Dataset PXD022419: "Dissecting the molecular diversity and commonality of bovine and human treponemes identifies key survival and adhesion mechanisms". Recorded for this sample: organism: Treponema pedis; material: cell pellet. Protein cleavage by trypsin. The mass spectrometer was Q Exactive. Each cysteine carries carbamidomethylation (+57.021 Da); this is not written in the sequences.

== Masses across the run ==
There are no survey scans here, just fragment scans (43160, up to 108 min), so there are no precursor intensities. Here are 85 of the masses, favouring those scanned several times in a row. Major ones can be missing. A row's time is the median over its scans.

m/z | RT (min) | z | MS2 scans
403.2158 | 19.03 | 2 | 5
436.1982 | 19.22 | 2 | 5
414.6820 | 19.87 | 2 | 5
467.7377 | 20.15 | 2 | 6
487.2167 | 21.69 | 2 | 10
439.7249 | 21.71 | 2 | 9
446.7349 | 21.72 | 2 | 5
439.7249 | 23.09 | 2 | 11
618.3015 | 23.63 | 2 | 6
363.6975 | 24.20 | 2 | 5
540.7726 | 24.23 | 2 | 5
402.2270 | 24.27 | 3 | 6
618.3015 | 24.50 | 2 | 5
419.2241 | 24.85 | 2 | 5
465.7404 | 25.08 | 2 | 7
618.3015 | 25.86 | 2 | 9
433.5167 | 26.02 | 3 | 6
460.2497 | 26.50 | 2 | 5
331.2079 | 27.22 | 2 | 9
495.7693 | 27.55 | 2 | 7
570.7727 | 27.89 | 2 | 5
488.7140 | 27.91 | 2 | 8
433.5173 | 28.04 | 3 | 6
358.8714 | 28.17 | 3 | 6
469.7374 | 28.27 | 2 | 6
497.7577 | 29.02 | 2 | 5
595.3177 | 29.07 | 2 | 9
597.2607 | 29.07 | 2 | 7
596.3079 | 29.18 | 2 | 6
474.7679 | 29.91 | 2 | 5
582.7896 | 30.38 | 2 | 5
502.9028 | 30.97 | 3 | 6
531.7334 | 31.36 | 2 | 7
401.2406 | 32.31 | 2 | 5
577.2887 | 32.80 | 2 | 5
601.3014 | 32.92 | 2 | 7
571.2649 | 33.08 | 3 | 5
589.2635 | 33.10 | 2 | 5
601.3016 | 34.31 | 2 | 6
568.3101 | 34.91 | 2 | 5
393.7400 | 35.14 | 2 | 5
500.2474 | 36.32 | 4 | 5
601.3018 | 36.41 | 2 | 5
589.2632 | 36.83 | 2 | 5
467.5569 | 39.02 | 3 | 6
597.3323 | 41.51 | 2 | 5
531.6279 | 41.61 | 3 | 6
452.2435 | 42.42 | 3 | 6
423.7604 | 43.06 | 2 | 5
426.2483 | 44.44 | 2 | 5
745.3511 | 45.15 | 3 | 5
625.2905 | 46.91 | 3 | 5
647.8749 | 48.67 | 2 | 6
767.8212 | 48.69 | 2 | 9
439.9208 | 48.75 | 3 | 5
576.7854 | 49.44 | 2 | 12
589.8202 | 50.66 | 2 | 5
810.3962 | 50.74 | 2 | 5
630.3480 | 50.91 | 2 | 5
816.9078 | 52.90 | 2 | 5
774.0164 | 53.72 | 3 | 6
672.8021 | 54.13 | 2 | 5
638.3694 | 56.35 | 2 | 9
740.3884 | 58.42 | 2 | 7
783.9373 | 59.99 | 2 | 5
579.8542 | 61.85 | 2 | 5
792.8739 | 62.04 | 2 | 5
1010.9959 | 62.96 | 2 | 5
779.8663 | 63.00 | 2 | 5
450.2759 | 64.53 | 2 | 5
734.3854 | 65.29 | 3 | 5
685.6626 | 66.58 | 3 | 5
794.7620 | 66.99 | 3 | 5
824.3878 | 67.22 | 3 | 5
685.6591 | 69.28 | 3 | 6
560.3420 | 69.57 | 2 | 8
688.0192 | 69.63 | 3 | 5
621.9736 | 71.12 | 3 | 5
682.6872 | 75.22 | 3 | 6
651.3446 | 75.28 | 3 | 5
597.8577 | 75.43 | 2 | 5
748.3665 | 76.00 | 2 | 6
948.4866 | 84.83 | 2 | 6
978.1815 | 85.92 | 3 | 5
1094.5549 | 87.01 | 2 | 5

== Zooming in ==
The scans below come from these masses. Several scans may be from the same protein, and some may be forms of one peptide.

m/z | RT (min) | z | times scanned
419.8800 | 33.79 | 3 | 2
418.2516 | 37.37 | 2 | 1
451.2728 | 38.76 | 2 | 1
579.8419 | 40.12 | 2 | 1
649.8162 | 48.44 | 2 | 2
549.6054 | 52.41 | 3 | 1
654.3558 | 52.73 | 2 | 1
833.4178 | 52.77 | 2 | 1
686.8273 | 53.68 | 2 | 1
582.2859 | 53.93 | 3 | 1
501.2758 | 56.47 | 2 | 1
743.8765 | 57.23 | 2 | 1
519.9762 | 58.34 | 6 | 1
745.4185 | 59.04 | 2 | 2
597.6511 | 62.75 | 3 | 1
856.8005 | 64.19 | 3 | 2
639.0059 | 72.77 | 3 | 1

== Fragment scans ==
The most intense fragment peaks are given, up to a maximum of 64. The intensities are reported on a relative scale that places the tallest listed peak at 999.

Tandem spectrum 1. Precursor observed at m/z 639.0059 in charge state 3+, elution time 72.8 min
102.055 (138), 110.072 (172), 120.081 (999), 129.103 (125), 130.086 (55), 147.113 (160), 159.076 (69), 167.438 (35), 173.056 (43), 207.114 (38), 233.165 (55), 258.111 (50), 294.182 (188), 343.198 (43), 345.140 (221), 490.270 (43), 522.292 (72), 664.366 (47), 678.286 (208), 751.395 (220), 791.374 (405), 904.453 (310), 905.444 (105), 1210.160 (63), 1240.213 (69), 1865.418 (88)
Assignments:
147.113  y1 +K
294.182  y2 +F
522.292  y4 +DI
664.366  y6 +AA
751.395  y7 +S
173.056  b2 +DG
678.286  b7
791.374  b8 +L
904.453  b9 +L
129.103  y1-H2O
130.086  y1-NH3
159.076  internal-SA
258.111  internal-AAD
345.140  internal-SAAD
102.055  E immonium
110.072  H immonium
120.081  F immonium
Peptide call: DGEPAHALLLFSAADIFK
Estimated confidence: very high, 99%
Protein: DNA helicase RecQ (recQ, S6A2D8, Treponema pedis)

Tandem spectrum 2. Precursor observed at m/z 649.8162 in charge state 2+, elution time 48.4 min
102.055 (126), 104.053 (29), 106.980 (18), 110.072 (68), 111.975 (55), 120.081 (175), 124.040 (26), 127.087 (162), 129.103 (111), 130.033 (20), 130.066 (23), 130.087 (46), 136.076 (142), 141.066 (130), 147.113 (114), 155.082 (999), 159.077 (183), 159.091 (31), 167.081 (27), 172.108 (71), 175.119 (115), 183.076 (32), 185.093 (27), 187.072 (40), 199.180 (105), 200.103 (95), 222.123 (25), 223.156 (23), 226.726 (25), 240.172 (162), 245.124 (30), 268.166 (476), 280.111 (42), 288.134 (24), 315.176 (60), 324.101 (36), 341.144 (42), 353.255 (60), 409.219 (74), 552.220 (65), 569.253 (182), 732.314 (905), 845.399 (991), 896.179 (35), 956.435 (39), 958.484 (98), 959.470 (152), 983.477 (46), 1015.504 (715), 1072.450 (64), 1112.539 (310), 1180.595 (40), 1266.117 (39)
Assignments:
175.119  y1 +R
409.219  y3 +FS
569.253  y4 +C
732.314  y5 +Y
845.399  y6 +I
958.484  y7 +I
1015.504  y8 +G
187.072  b2 +GE
341.144  b4 +PG
245.124  y2-NH3
552.220  y4-NH3
159.077  a2
127.087  internal-PG-CO
155.082  internal-PG
268.166  internal-PGI
324.101  internal-YC
102.055  E immonium
120.081  F immonium
136.076  Y immonium
Peptide call: GEPGIIYCFSR
Estimated confidence: very high, 99%
Protein: DNA helicase RecQ (recQ, S6A2D8, Treponema pedis)

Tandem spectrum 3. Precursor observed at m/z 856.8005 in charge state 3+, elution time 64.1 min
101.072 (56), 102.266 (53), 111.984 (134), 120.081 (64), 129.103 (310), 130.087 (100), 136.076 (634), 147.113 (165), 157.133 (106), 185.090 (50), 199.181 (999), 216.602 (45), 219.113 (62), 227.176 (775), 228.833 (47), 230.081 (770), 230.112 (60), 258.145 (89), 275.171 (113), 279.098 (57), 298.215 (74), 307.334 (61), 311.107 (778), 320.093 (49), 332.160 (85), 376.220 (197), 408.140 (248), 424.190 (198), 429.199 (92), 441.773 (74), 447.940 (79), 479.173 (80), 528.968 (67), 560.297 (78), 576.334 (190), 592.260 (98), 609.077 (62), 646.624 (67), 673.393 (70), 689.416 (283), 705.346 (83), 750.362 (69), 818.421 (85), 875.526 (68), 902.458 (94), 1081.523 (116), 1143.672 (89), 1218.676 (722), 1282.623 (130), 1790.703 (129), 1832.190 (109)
Assignments:
147.113  y1 +K
275.171  y2 +Q
376.220  y3 +T
576.334  y5 +SL
689.416  y6 +L
875.526  y8 +SV
227.176  b2 +IL
818.421  b7
129.103  y1-H2O
130.087  y1-NH3
258.145  y2-NH3
199.181  a2
298.215  internal-LLA
408.140  internal-EDY
429.199  internal-LAED
101.072  Q immonium
136.076  Y immonium
Peptide call: ILLAEDYLIKDENYSVLSLTQK
Estimated confidence: high, 90%
Protein: DNA helicase RecQ (recQ, S6A2D8, Treponema pedis)

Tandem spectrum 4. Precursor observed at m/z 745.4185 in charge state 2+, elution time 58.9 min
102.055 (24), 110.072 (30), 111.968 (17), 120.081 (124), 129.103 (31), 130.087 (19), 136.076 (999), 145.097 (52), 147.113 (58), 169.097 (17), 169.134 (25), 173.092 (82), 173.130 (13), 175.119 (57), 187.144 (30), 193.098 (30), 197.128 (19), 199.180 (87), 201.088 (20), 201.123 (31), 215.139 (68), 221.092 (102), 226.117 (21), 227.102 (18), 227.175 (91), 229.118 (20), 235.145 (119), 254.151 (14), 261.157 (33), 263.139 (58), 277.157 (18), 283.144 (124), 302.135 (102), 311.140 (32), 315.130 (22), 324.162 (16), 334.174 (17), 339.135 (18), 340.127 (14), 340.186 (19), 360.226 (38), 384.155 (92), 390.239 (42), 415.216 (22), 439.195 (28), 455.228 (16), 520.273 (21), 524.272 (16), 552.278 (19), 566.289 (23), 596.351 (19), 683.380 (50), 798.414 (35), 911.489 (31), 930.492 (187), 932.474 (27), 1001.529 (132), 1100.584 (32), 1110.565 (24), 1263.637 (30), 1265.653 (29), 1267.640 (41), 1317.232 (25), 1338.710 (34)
Assignments:
175.119  y1 +R
930.492  y8
1001.529  y9 +A
1100.584  y10 +V
1263.637  y11 +Y
227.175  b2 +LL
390.239  b3 +Y
199.180  a2
169.097  internal-AP
173.130  internal-LS-CO
187.144  internal-TL-CO
197.128  internal-TL-H2O
201.123  internal-LS
215.139  internal-TL
227.102  internal-PE
235.145  internal-YV-CO
263.139  internal-YV
277.157  internal-LY
334.174  internal-YVA
102.055  E immonium
136.076  Y immonium
Peptide call: LLYVAPETLLSDR
Estimated confidence: high, 90%
Protein: DNA helicase RecQ (recQ, S6A2D8, Treponema pedis)
Looks chimeric with: YGYVTAEIANEIIDSHVVNK, 3+, precursor 745.72. Ions: y1 147.113, b2 221.092, y2 261.157, y3 360.226, b3 384.155, y5 596.351, y6 683.380, y7 798.414, y8 911.489, y12 1338.710

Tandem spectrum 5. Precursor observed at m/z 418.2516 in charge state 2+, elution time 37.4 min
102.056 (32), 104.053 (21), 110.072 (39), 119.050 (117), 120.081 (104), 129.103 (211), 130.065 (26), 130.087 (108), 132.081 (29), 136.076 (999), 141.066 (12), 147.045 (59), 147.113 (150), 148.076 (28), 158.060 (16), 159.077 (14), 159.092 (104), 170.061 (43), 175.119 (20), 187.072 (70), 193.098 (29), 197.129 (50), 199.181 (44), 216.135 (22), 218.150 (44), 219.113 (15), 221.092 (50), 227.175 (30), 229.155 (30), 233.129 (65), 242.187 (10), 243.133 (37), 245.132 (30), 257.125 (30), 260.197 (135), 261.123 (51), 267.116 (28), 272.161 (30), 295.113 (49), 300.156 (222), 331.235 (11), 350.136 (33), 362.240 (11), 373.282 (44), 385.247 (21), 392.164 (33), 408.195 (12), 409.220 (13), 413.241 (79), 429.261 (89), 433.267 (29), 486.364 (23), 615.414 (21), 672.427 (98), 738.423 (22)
Assignments:
147.113  y1 +K
260.197  y2 +L
373.282  y3 +I
486.364  y4 +I
615.414  y5 +E
672.427  y6 +G
221.092  b2 +YG
350.136  b3 +E
129.103  y1-H2O
130.087  y1-NH3
242.187  y2-H2O
193.098  a2
159.077  internal-GE-CO
187.072  internal-GE
199.181  internal-II-CO
227.175  internal-II
243.133  internal-EI
300.156  internal-GEI
413.241  internal-GEII
102.056  E immonium
136.076  Y immonium
Peptide call: YGEIILK
Estimated confidence: very high, 99%
Protein: DNA helicase RecQ (recQ, S6A2D8, Treponema pedis)

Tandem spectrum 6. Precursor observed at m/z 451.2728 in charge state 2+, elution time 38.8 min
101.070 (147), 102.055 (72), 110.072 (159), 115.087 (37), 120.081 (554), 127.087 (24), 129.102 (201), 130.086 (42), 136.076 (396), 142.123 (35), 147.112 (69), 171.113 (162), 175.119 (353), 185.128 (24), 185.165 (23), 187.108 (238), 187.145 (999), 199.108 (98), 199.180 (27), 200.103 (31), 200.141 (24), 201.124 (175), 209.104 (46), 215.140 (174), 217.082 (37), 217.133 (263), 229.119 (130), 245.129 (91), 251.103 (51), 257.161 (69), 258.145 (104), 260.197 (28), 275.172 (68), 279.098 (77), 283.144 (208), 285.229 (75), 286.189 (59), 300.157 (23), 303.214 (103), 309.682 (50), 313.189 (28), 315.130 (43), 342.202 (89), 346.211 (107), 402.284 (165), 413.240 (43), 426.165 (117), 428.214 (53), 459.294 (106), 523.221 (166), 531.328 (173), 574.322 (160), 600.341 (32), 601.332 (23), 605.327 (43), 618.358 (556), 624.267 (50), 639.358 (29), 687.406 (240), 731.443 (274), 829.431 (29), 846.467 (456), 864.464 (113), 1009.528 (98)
Assignments:
147.112  y1 +K
275.172  y2 +Q
346.211  y3 +A
459.294  y4 +L
574.322  y5 +D
687.406  y6 +I
215.140  b2 +TL
129.102  y1-H2O
130.086  y1-NH3
257.161  y2-H2O
258.145  y2-NH3
187.145  a2
300.157  internal-DLA
313.189  internal-LAQ
342.202  internal-LID
413.240  internal-IDLA
428.214  internal-DLAQ
101.070  Q immonium
Peptide call: TLIDLAQK
Estimated confidence: very high, 99%
Protein: DNA helicase RecQ (recQ, S6A2D8, Treponema pedis)
Looks chimeric with: TPFYDISEVKR, 3+, precursor 452.24. Ions: y1 175.119, b2 199.108, y2 303.214, y3 402.284, y4 531.328, y5 618.358, b5 624.267, y6 731.443, y7 846.467, y8 1009.528

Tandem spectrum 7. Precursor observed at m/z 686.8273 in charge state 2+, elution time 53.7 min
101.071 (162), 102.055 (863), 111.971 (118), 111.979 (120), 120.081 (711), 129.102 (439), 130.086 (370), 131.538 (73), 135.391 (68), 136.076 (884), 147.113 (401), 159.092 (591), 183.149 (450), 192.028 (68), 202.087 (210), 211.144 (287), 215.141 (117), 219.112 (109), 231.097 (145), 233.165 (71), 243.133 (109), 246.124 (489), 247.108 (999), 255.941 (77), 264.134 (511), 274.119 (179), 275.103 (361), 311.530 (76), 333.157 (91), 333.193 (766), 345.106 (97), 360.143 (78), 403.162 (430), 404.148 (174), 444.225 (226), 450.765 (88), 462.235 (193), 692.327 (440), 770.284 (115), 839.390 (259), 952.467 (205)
Assignments:
147.113  y1 +K
333.193  y2 +W
462.235  y3 +E
692.327  y5 +TE
839.390  y6 +F
129.102  y1-H2O
130.086  y1-NH3
444.225  y3-H2O
274.119  b2-H2O
275.103  b2-NH3
403.162  b3-H2O
404.148  b3-NH3
101.071  a1
264.134  a2
215.141  internal-EL-CO
231.097  internal-TE
243.133  internal-EL
360.143  internal-TEE
102.055  E immonium
120.081  F immonium
136.076  Y immonium
159.092  W immonium
Peptide call: QYELFTEEWK
Estimated confidence: very high, 99%
Protein: PadR family transcriptional regulator (TPE_0138, S6A7T2, Treponema pedis)

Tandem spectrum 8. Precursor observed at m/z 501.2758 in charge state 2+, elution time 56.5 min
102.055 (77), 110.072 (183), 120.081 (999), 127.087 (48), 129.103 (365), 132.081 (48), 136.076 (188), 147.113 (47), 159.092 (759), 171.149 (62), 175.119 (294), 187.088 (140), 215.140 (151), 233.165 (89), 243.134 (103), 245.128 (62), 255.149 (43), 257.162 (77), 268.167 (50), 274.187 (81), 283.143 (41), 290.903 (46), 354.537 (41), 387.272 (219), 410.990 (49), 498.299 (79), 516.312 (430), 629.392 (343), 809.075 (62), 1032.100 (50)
Assignments:
175.119  y1 +R
274.187  y2 +V
387.272  y3 +L
516.312  y4 +E
629.392  y5 +L
257.162  y2-NH3
498.299  y4-H2O
102.055  a1
215.140  internal-LE-CO
243.134  internal-LE
159.092  W immonium
Peptide call: EGWLELVR
Estimated confidence: very high, 99%
Protein: DNA helicase RecQ (recQ, S6A2D8, Treponema pedis)

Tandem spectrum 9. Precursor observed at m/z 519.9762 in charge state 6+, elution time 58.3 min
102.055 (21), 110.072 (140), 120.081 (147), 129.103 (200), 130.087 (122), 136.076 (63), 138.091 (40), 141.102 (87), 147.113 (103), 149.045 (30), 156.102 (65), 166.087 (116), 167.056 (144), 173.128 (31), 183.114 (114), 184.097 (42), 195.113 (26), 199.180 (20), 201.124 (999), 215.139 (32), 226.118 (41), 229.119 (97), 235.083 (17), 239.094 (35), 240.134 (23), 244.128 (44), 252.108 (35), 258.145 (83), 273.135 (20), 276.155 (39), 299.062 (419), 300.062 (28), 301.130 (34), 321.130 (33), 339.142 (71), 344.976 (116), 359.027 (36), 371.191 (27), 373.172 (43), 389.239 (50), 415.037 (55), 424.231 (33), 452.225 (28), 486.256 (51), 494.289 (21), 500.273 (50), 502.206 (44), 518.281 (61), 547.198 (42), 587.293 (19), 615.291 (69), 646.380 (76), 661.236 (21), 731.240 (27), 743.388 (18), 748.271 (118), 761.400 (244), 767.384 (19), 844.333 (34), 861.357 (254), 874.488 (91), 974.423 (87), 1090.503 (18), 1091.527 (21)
Assignments: none made
Peptide call: unknown

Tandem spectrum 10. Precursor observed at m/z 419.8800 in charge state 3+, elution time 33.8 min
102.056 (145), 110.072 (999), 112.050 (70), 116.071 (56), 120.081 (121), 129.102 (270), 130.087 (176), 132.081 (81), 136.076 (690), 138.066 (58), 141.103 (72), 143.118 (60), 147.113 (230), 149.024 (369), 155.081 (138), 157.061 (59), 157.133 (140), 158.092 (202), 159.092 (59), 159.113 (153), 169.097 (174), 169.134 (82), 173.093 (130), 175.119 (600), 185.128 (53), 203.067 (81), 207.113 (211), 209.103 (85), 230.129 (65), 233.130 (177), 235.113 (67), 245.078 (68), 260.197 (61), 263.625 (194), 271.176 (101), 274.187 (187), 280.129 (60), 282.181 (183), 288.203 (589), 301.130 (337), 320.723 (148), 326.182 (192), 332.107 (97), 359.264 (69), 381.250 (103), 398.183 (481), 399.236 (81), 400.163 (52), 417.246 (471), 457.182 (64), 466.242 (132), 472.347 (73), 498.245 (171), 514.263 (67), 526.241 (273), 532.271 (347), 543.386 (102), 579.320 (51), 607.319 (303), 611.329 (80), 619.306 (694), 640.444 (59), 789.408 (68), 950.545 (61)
Assignments:
175.119  y1 +R
288.203  y2 +L
417.246  y3 +E
532.271  y4 +D
619.306  y5 +S
789.408  y7 +GL
398.183  b3 +PYH
235.113  b4^2 +A
526.241  b5 +G
263.625  b5^2
158.092  y1-NH3
271.176  y2-NH3
399.236  y3-H2O
514.263  y4-H2O
233.130  a2
498.245  a5
203.067  internal-SD
209.103  internal-HA
245.078  internal-DE
301.130  internal-YH
332.107  internal-SDE
102.056  E immonium
110.072  H immonium
136.076  Y immonium
Peptide call: PYHAGLSDELR
Estimated confidence: very high, 99%
Protein: DNA helicase RecQ (recQ, S6A2D8, Treponema pedis)

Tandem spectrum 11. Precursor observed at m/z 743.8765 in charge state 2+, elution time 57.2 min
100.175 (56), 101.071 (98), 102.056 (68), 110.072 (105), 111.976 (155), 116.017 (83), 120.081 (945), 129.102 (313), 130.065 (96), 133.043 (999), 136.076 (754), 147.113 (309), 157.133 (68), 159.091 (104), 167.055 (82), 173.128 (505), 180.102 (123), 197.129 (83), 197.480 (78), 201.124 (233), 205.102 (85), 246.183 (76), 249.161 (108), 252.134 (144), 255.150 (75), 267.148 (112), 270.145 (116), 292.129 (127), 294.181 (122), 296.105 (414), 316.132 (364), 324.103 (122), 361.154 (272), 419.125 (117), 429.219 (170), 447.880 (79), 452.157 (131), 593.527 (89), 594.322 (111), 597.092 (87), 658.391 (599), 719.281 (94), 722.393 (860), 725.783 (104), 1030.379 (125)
Assignments:
147.113  y1 +K
294.181  y2 +F
722.393  y6
201.124  b2 +SL
361.154  b3 +C
129.102  y1-H2O
658.391  y6-CH4SO
173.128  a2
292.129  internal-YQ
296.105  internal-CY-CO
316.132  internal-PAM[+15.9949]
324.103  internal-CY
429.219  internal-IPAM[+15.9949]
452.157  internal-CYQ
101.071  Q immonium
120.081  F immonium
133.043  C(cam) immonium
136.076  Y immonium
Peptide call: SLCYQIPAM[+15.9949]LFK
Estimated confidence: moderate, 65%
Protein: DNA helicase RecQ (recQ, S6A2D8, Treponema pedis), if the peptide is right

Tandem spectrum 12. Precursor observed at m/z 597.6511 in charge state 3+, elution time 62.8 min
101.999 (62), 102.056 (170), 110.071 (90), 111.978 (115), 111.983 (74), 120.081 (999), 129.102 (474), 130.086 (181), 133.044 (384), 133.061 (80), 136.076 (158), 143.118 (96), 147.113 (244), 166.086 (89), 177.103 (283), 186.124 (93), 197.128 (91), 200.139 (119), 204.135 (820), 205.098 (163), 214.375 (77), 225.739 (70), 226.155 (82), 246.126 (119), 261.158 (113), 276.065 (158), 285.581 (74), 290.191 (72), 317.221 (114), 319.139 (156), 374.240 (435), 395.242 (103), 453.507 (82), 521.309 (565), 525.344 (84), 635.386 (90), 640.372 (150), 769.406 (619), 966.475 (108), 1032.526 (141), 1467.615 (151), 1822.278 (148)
Assignments:
147.113  y1 +K
204.135  y2 +G
317.221  y3 +I
374.240  y4 +G
521.309  y5 +F
261.158  y5^2
226.155  b2 +KP
525.344  b5 +VSI
640.372  b6 +D
769.406  b7 +E
129.102  y1-H2O
130.086  y1-NH3
186.124  y2-H2O
177.103  internal-FG-CO
197.128  internal-PV
205.098  internal-FG
276.065  internal-DC
102.056  E immonium
120.081  F immonium
133.044  C(cam) immonium
Peptide call: KPVSIDELDCIFGIGK
Estimated confidence: very high, 99%
Protein: DNA helicase RecQ (recQ, S6A2D8, Treponema pedis)

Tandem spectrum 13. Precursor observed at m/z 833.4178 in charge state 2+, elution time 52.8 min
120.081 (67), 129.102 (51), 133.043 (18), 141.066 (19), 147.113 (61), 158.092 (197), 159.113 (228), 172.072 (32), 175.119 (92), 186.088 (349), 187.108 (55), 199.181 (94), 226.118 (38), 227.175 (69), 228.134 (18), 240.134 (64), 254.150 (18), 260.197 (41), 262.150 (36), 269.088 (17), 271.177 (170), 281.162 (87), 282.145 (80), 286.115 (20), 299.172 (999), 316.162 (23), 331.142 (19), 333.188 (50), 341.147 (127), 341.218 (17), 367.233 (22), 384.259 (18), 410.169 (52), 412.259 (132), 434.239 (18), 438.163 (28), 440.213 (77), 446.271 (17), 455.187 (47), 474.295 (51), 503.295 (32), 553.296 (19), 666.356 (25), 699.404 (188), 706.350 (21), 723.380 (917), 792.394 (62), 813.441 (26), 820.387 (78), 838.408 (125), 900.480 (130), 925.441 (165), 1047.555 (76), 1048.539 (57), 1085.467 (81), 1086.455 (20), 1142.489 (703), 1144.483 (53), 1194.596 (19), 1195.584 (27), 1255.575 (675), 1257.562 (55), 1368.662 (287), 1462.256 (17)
Assignments:
147.113  y1 +K
260.197  y2 +L
474.295  y4 +DV
699.404  y6 +PQ
813.441  y7 +N
900.480  y8 +S
1047.555  y9 +F
187.108  b2 +SV
129.102  y1-H2O
226.118  b3-H2O
341.147  b4-NH3
455.187  b5-NH3
159.113  a2
120.081  F immonium
Peptide call: SVGNNFFSNPQDVLK
Estimated confidence: very high, 99%
Protein: DNA helicase RecQ (recQ, S6A2D8, Treponema pedis)

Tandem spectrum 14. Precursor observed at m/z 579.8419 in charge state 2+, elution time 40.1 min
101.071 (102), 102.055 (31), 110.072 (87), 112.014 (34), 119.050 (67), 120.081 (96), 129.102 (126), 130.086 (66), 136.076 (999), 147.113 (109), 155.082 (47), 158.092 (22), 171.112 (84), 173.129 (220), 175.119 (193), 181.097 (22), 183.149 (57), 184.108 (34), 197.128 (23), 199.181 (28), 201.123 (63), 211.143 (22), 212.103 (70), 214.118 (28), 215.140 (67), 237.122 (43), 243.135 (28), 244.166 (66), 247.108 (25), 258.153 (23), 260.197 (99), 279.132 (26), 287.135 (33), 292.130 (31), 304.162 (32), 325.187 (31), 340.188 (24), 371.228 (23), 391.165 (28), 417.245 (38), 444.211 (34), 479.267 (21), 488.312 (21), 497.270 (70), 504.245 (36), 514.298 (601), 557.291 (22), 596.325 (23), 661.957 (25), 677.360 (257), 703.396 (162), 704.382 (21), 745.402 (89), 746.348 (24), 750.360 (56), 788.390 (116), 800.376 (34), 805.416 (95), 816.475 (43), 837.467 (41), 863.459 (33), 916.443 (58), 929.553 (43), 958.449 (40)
Assignments:
147.113  y1 +K
260.197  y2 +I
488.312  y4 +VE
703.396  y6 +TN
816.475  y7 +I
929.553  y8 +L
129.102  y1-H2O
130.086  y1-NH3
371.228  y3-H2O
212.103  b2-H2O
325.187  b3-H2O
101.071  a1
102.055  E immonium
Peptide call: QTLITNVEIK
Estimated confidence: high, 90%
Protein: DUF2271 domain-containing protein (TPE_0711, S5ZKW7, Treponema pedis)
Looks chimeric with: M[+15.9949]KDLYTYQYPIER, 3+, precursor 579.28. Ions: y1 175.119, y2 304.162, b3 391.165, y3 417.245, b4 504.245, y4 514.298, y5 677.360, y6 805.416

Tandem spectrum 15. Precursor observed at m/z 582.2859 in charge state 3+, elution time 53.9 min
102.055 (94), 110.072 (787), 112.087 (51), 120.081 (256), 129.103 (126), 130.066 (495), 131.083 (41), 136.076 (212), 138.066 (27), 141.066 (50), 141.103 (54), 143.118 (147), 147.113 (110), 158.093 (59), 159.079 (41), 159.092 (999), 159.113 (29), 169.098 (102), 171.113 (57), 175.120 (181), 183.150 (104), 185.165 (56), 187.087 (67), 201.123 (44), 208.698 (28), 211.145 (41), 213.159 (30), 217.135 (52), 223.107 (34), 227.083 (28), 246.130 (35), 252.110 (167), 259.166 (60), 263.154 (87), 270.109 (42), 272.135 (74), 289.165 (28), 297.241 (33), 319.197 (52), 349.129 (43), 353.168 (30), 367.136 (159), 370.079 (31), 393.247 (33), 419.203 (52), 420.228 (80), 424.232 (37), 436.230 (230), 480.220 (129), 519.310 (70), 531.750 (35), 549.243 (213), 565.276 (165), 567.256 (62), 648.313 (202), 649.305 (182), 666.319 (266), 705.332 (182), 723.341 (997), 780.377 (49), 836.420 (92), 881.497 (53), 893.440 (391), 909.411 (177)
Assignments:
175.120  y1 +R
289.165  y2 +N
436.230  y3 +F
565.276  y4 +E
723.341  y6 +GT
836.420  y7 +I
893.440  y8 +G
252.110  b2 +HN
367.136  b3 +D
480.220  b4 +L
567.256  b5 +S
666.319  b6 +V
909.411  b8 +WG
158.093  y1-NH3
272.135  y2-NH3
419.203  y3-NH3
705.332  y6-H2O
353.168  y6-H2O^2
349.129  b3-H2O
549.243  b5-H2O
648.313  b6-H2O
649.305  b6-NH3
531.750  b10-NH3^2
143.118  internal-GI-CO
171.113  internal-GI
201.123  internal-LS
102.055  E immonium
110.072  H immonium
112.087  R-NH3 immonium
120.081  F immonium
159.092  W immonium
Peptide call: HNDLSVWGIGTEFNR
Estimated confidence: very high, 99%
Protein: DNA helicase RecQ (recQ, S6A2D8, Treponema pedis)

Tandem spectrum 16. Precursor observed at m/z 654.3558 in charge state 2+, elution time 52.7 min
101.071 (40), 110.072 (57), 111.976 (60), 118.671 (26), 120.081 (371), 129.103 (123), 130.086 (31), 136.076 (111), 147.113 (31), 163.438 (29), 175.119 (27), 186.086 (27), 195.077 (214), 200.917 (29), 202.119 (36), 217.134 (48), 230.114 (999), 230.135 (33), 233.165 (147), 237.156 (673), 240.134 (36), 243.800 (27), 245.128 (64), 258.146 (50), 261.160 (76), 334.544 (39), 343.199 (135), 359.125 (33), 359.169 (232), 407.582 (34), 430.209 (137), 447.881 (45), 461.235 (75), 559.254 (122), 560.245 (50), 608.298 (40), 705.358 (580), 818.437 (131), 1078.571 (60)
Assignments:
147.113  y1 +K
461.235  y4 +NAE
608.298  y5 +F
705.358  y6 +P
818.437  y7 +L
230.114  b2 +TQ
343.199  b3 +I
129.103  y1-H2O
130.086  y1-NH3
258.146  y2-H2O
202.119  a2
186.086  internal-NA
217.134  internal-PF-CO
233.165  internal-IF-CO
245.128  internal-PF
261.160  internal-IF
359.169  internal-PFN
430.209  internal-PFNA
559.254  internal-PFNAE
101.071  Q immonium
120.081  F immonium
Peptide call: TQIFLPFNAEK
Estimated confidence: very high, 99%
Protein: DNA helicase RecQ (recQ, S6A2D8, Treponema pedis)

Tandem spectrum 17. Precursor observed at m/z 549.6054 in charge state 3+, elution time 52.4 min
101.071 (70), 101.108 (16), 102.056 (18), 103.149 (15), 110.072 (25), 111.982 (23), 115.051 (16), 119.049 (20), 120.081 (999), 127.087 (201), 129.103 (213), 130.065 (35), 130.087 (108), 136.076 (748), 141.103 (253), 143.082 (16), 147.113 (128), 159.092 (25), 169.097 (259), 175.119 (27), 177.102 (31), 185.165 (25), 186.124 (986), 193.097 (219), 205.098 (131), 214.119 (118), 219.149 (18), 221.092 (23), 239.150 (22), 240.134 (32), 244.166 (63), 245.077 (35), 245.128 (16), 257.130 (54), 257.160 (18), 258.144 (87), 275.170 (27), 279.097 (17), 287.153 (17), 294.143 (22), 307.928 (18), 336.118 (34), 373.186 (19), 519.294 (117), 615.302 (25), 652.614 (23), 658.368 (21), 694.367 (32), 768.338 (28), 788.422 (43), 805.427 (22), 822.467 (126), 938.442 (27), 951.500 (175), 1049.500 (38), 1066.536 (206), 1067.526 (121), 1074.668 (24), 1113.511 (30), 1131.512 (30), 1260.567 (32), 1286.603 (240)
Assignments:
147.113  y1 +K
275.170  y2 +Q
519.294  y4 +PF
822.467  y6 +FR
951.500  y7 +E
1066.536  y8 +D
615.302  y9^2 +Y
1286.603  y10 +G
214.119  b2 +NV
129.103  y1-H2O
130.087  y1-NH3
257.160  y2-H2O
258.144  y2-NH3
658.368  y5-NH3
805.427  y6-NH3
1049.500  y8-NH3
186.124  a2
177.102  internal-FG-CO
193.097  internal-GY-CO
205.098  internal-FG
221.092  internal-GY
245.077  internal-DE
245.128  internal-PF
279.097  internal-YD
336.118  internal-GYD
373.186  internal-PFQ
101.071  Q immonium
101.108  K immonium
102.056  E immonium
120.081  F immonium
136.076  Y immonium
Peptide call: NVFGYDEFRPFQK
Estimated confidence: very high, 99%
Protein: DNA helicase RecQ (recQ, S6A2D8, Treponema pedis)

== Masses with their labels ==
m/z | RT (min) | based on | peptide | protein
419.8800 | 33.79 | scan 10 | PYHAGLSDELR | recQ
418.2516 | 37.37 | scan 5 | YGEIILK | recQ
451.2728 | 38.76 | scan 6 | TLIDLAQK | recQ
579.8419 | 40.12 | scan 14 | QTLITNVEIK | DUF2271 domain-containing protein (S5ZKW7)
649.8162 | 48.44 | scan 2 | GEPGIIYCFSR | recQ
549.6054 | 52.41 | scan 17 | NVFGYDEFRPFQK | recQ
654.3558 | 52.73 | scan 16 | TQIFLPFNAEK | recQ
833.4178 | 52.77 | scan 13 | SVGNNFFSNPQDVLK | recQ
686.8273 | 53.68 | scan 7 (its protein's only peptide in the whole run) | QYELFTEEWK | PadR family transcriptional regulator (S6A7T2) (rests on one peptide)
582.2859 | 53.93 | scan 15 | HNDLSVWGIGTEFNR | recQ
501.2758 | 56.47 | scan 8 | EGWLELVR | recQ
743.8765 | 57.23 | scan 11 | SLCYQIPAM[+15.9949]LFK (uncertain) | recQ, if the peptide is right
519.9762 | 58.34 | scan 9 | not assigned | -
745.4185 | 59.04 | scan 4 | LLYVAPETLLSDR | recQ
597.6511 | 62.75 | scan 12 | KPVSIDELDCIFGIGK | recQ
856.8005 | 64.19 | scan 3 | ILLAEDYLIKDENYSVLSLTQK | recQ
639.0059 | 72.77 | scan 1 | DGEPAHALLLFSAADIFK | recQ

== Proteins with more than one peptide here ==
- Scans 1, 2, 3, 4, 5, 6, 8, 10, 12, 13, 15, 16 and 17: 13 peptides of DNA helicase RecQ (recQ, S6A2D8, Treponema pedis). These scans cover residues 6-33, 120-132, 238-248, 267-277, 332-349, 462-506, 515-525, 582-605 and 611-617 of its 625 residues. Scan 11 may belong here too.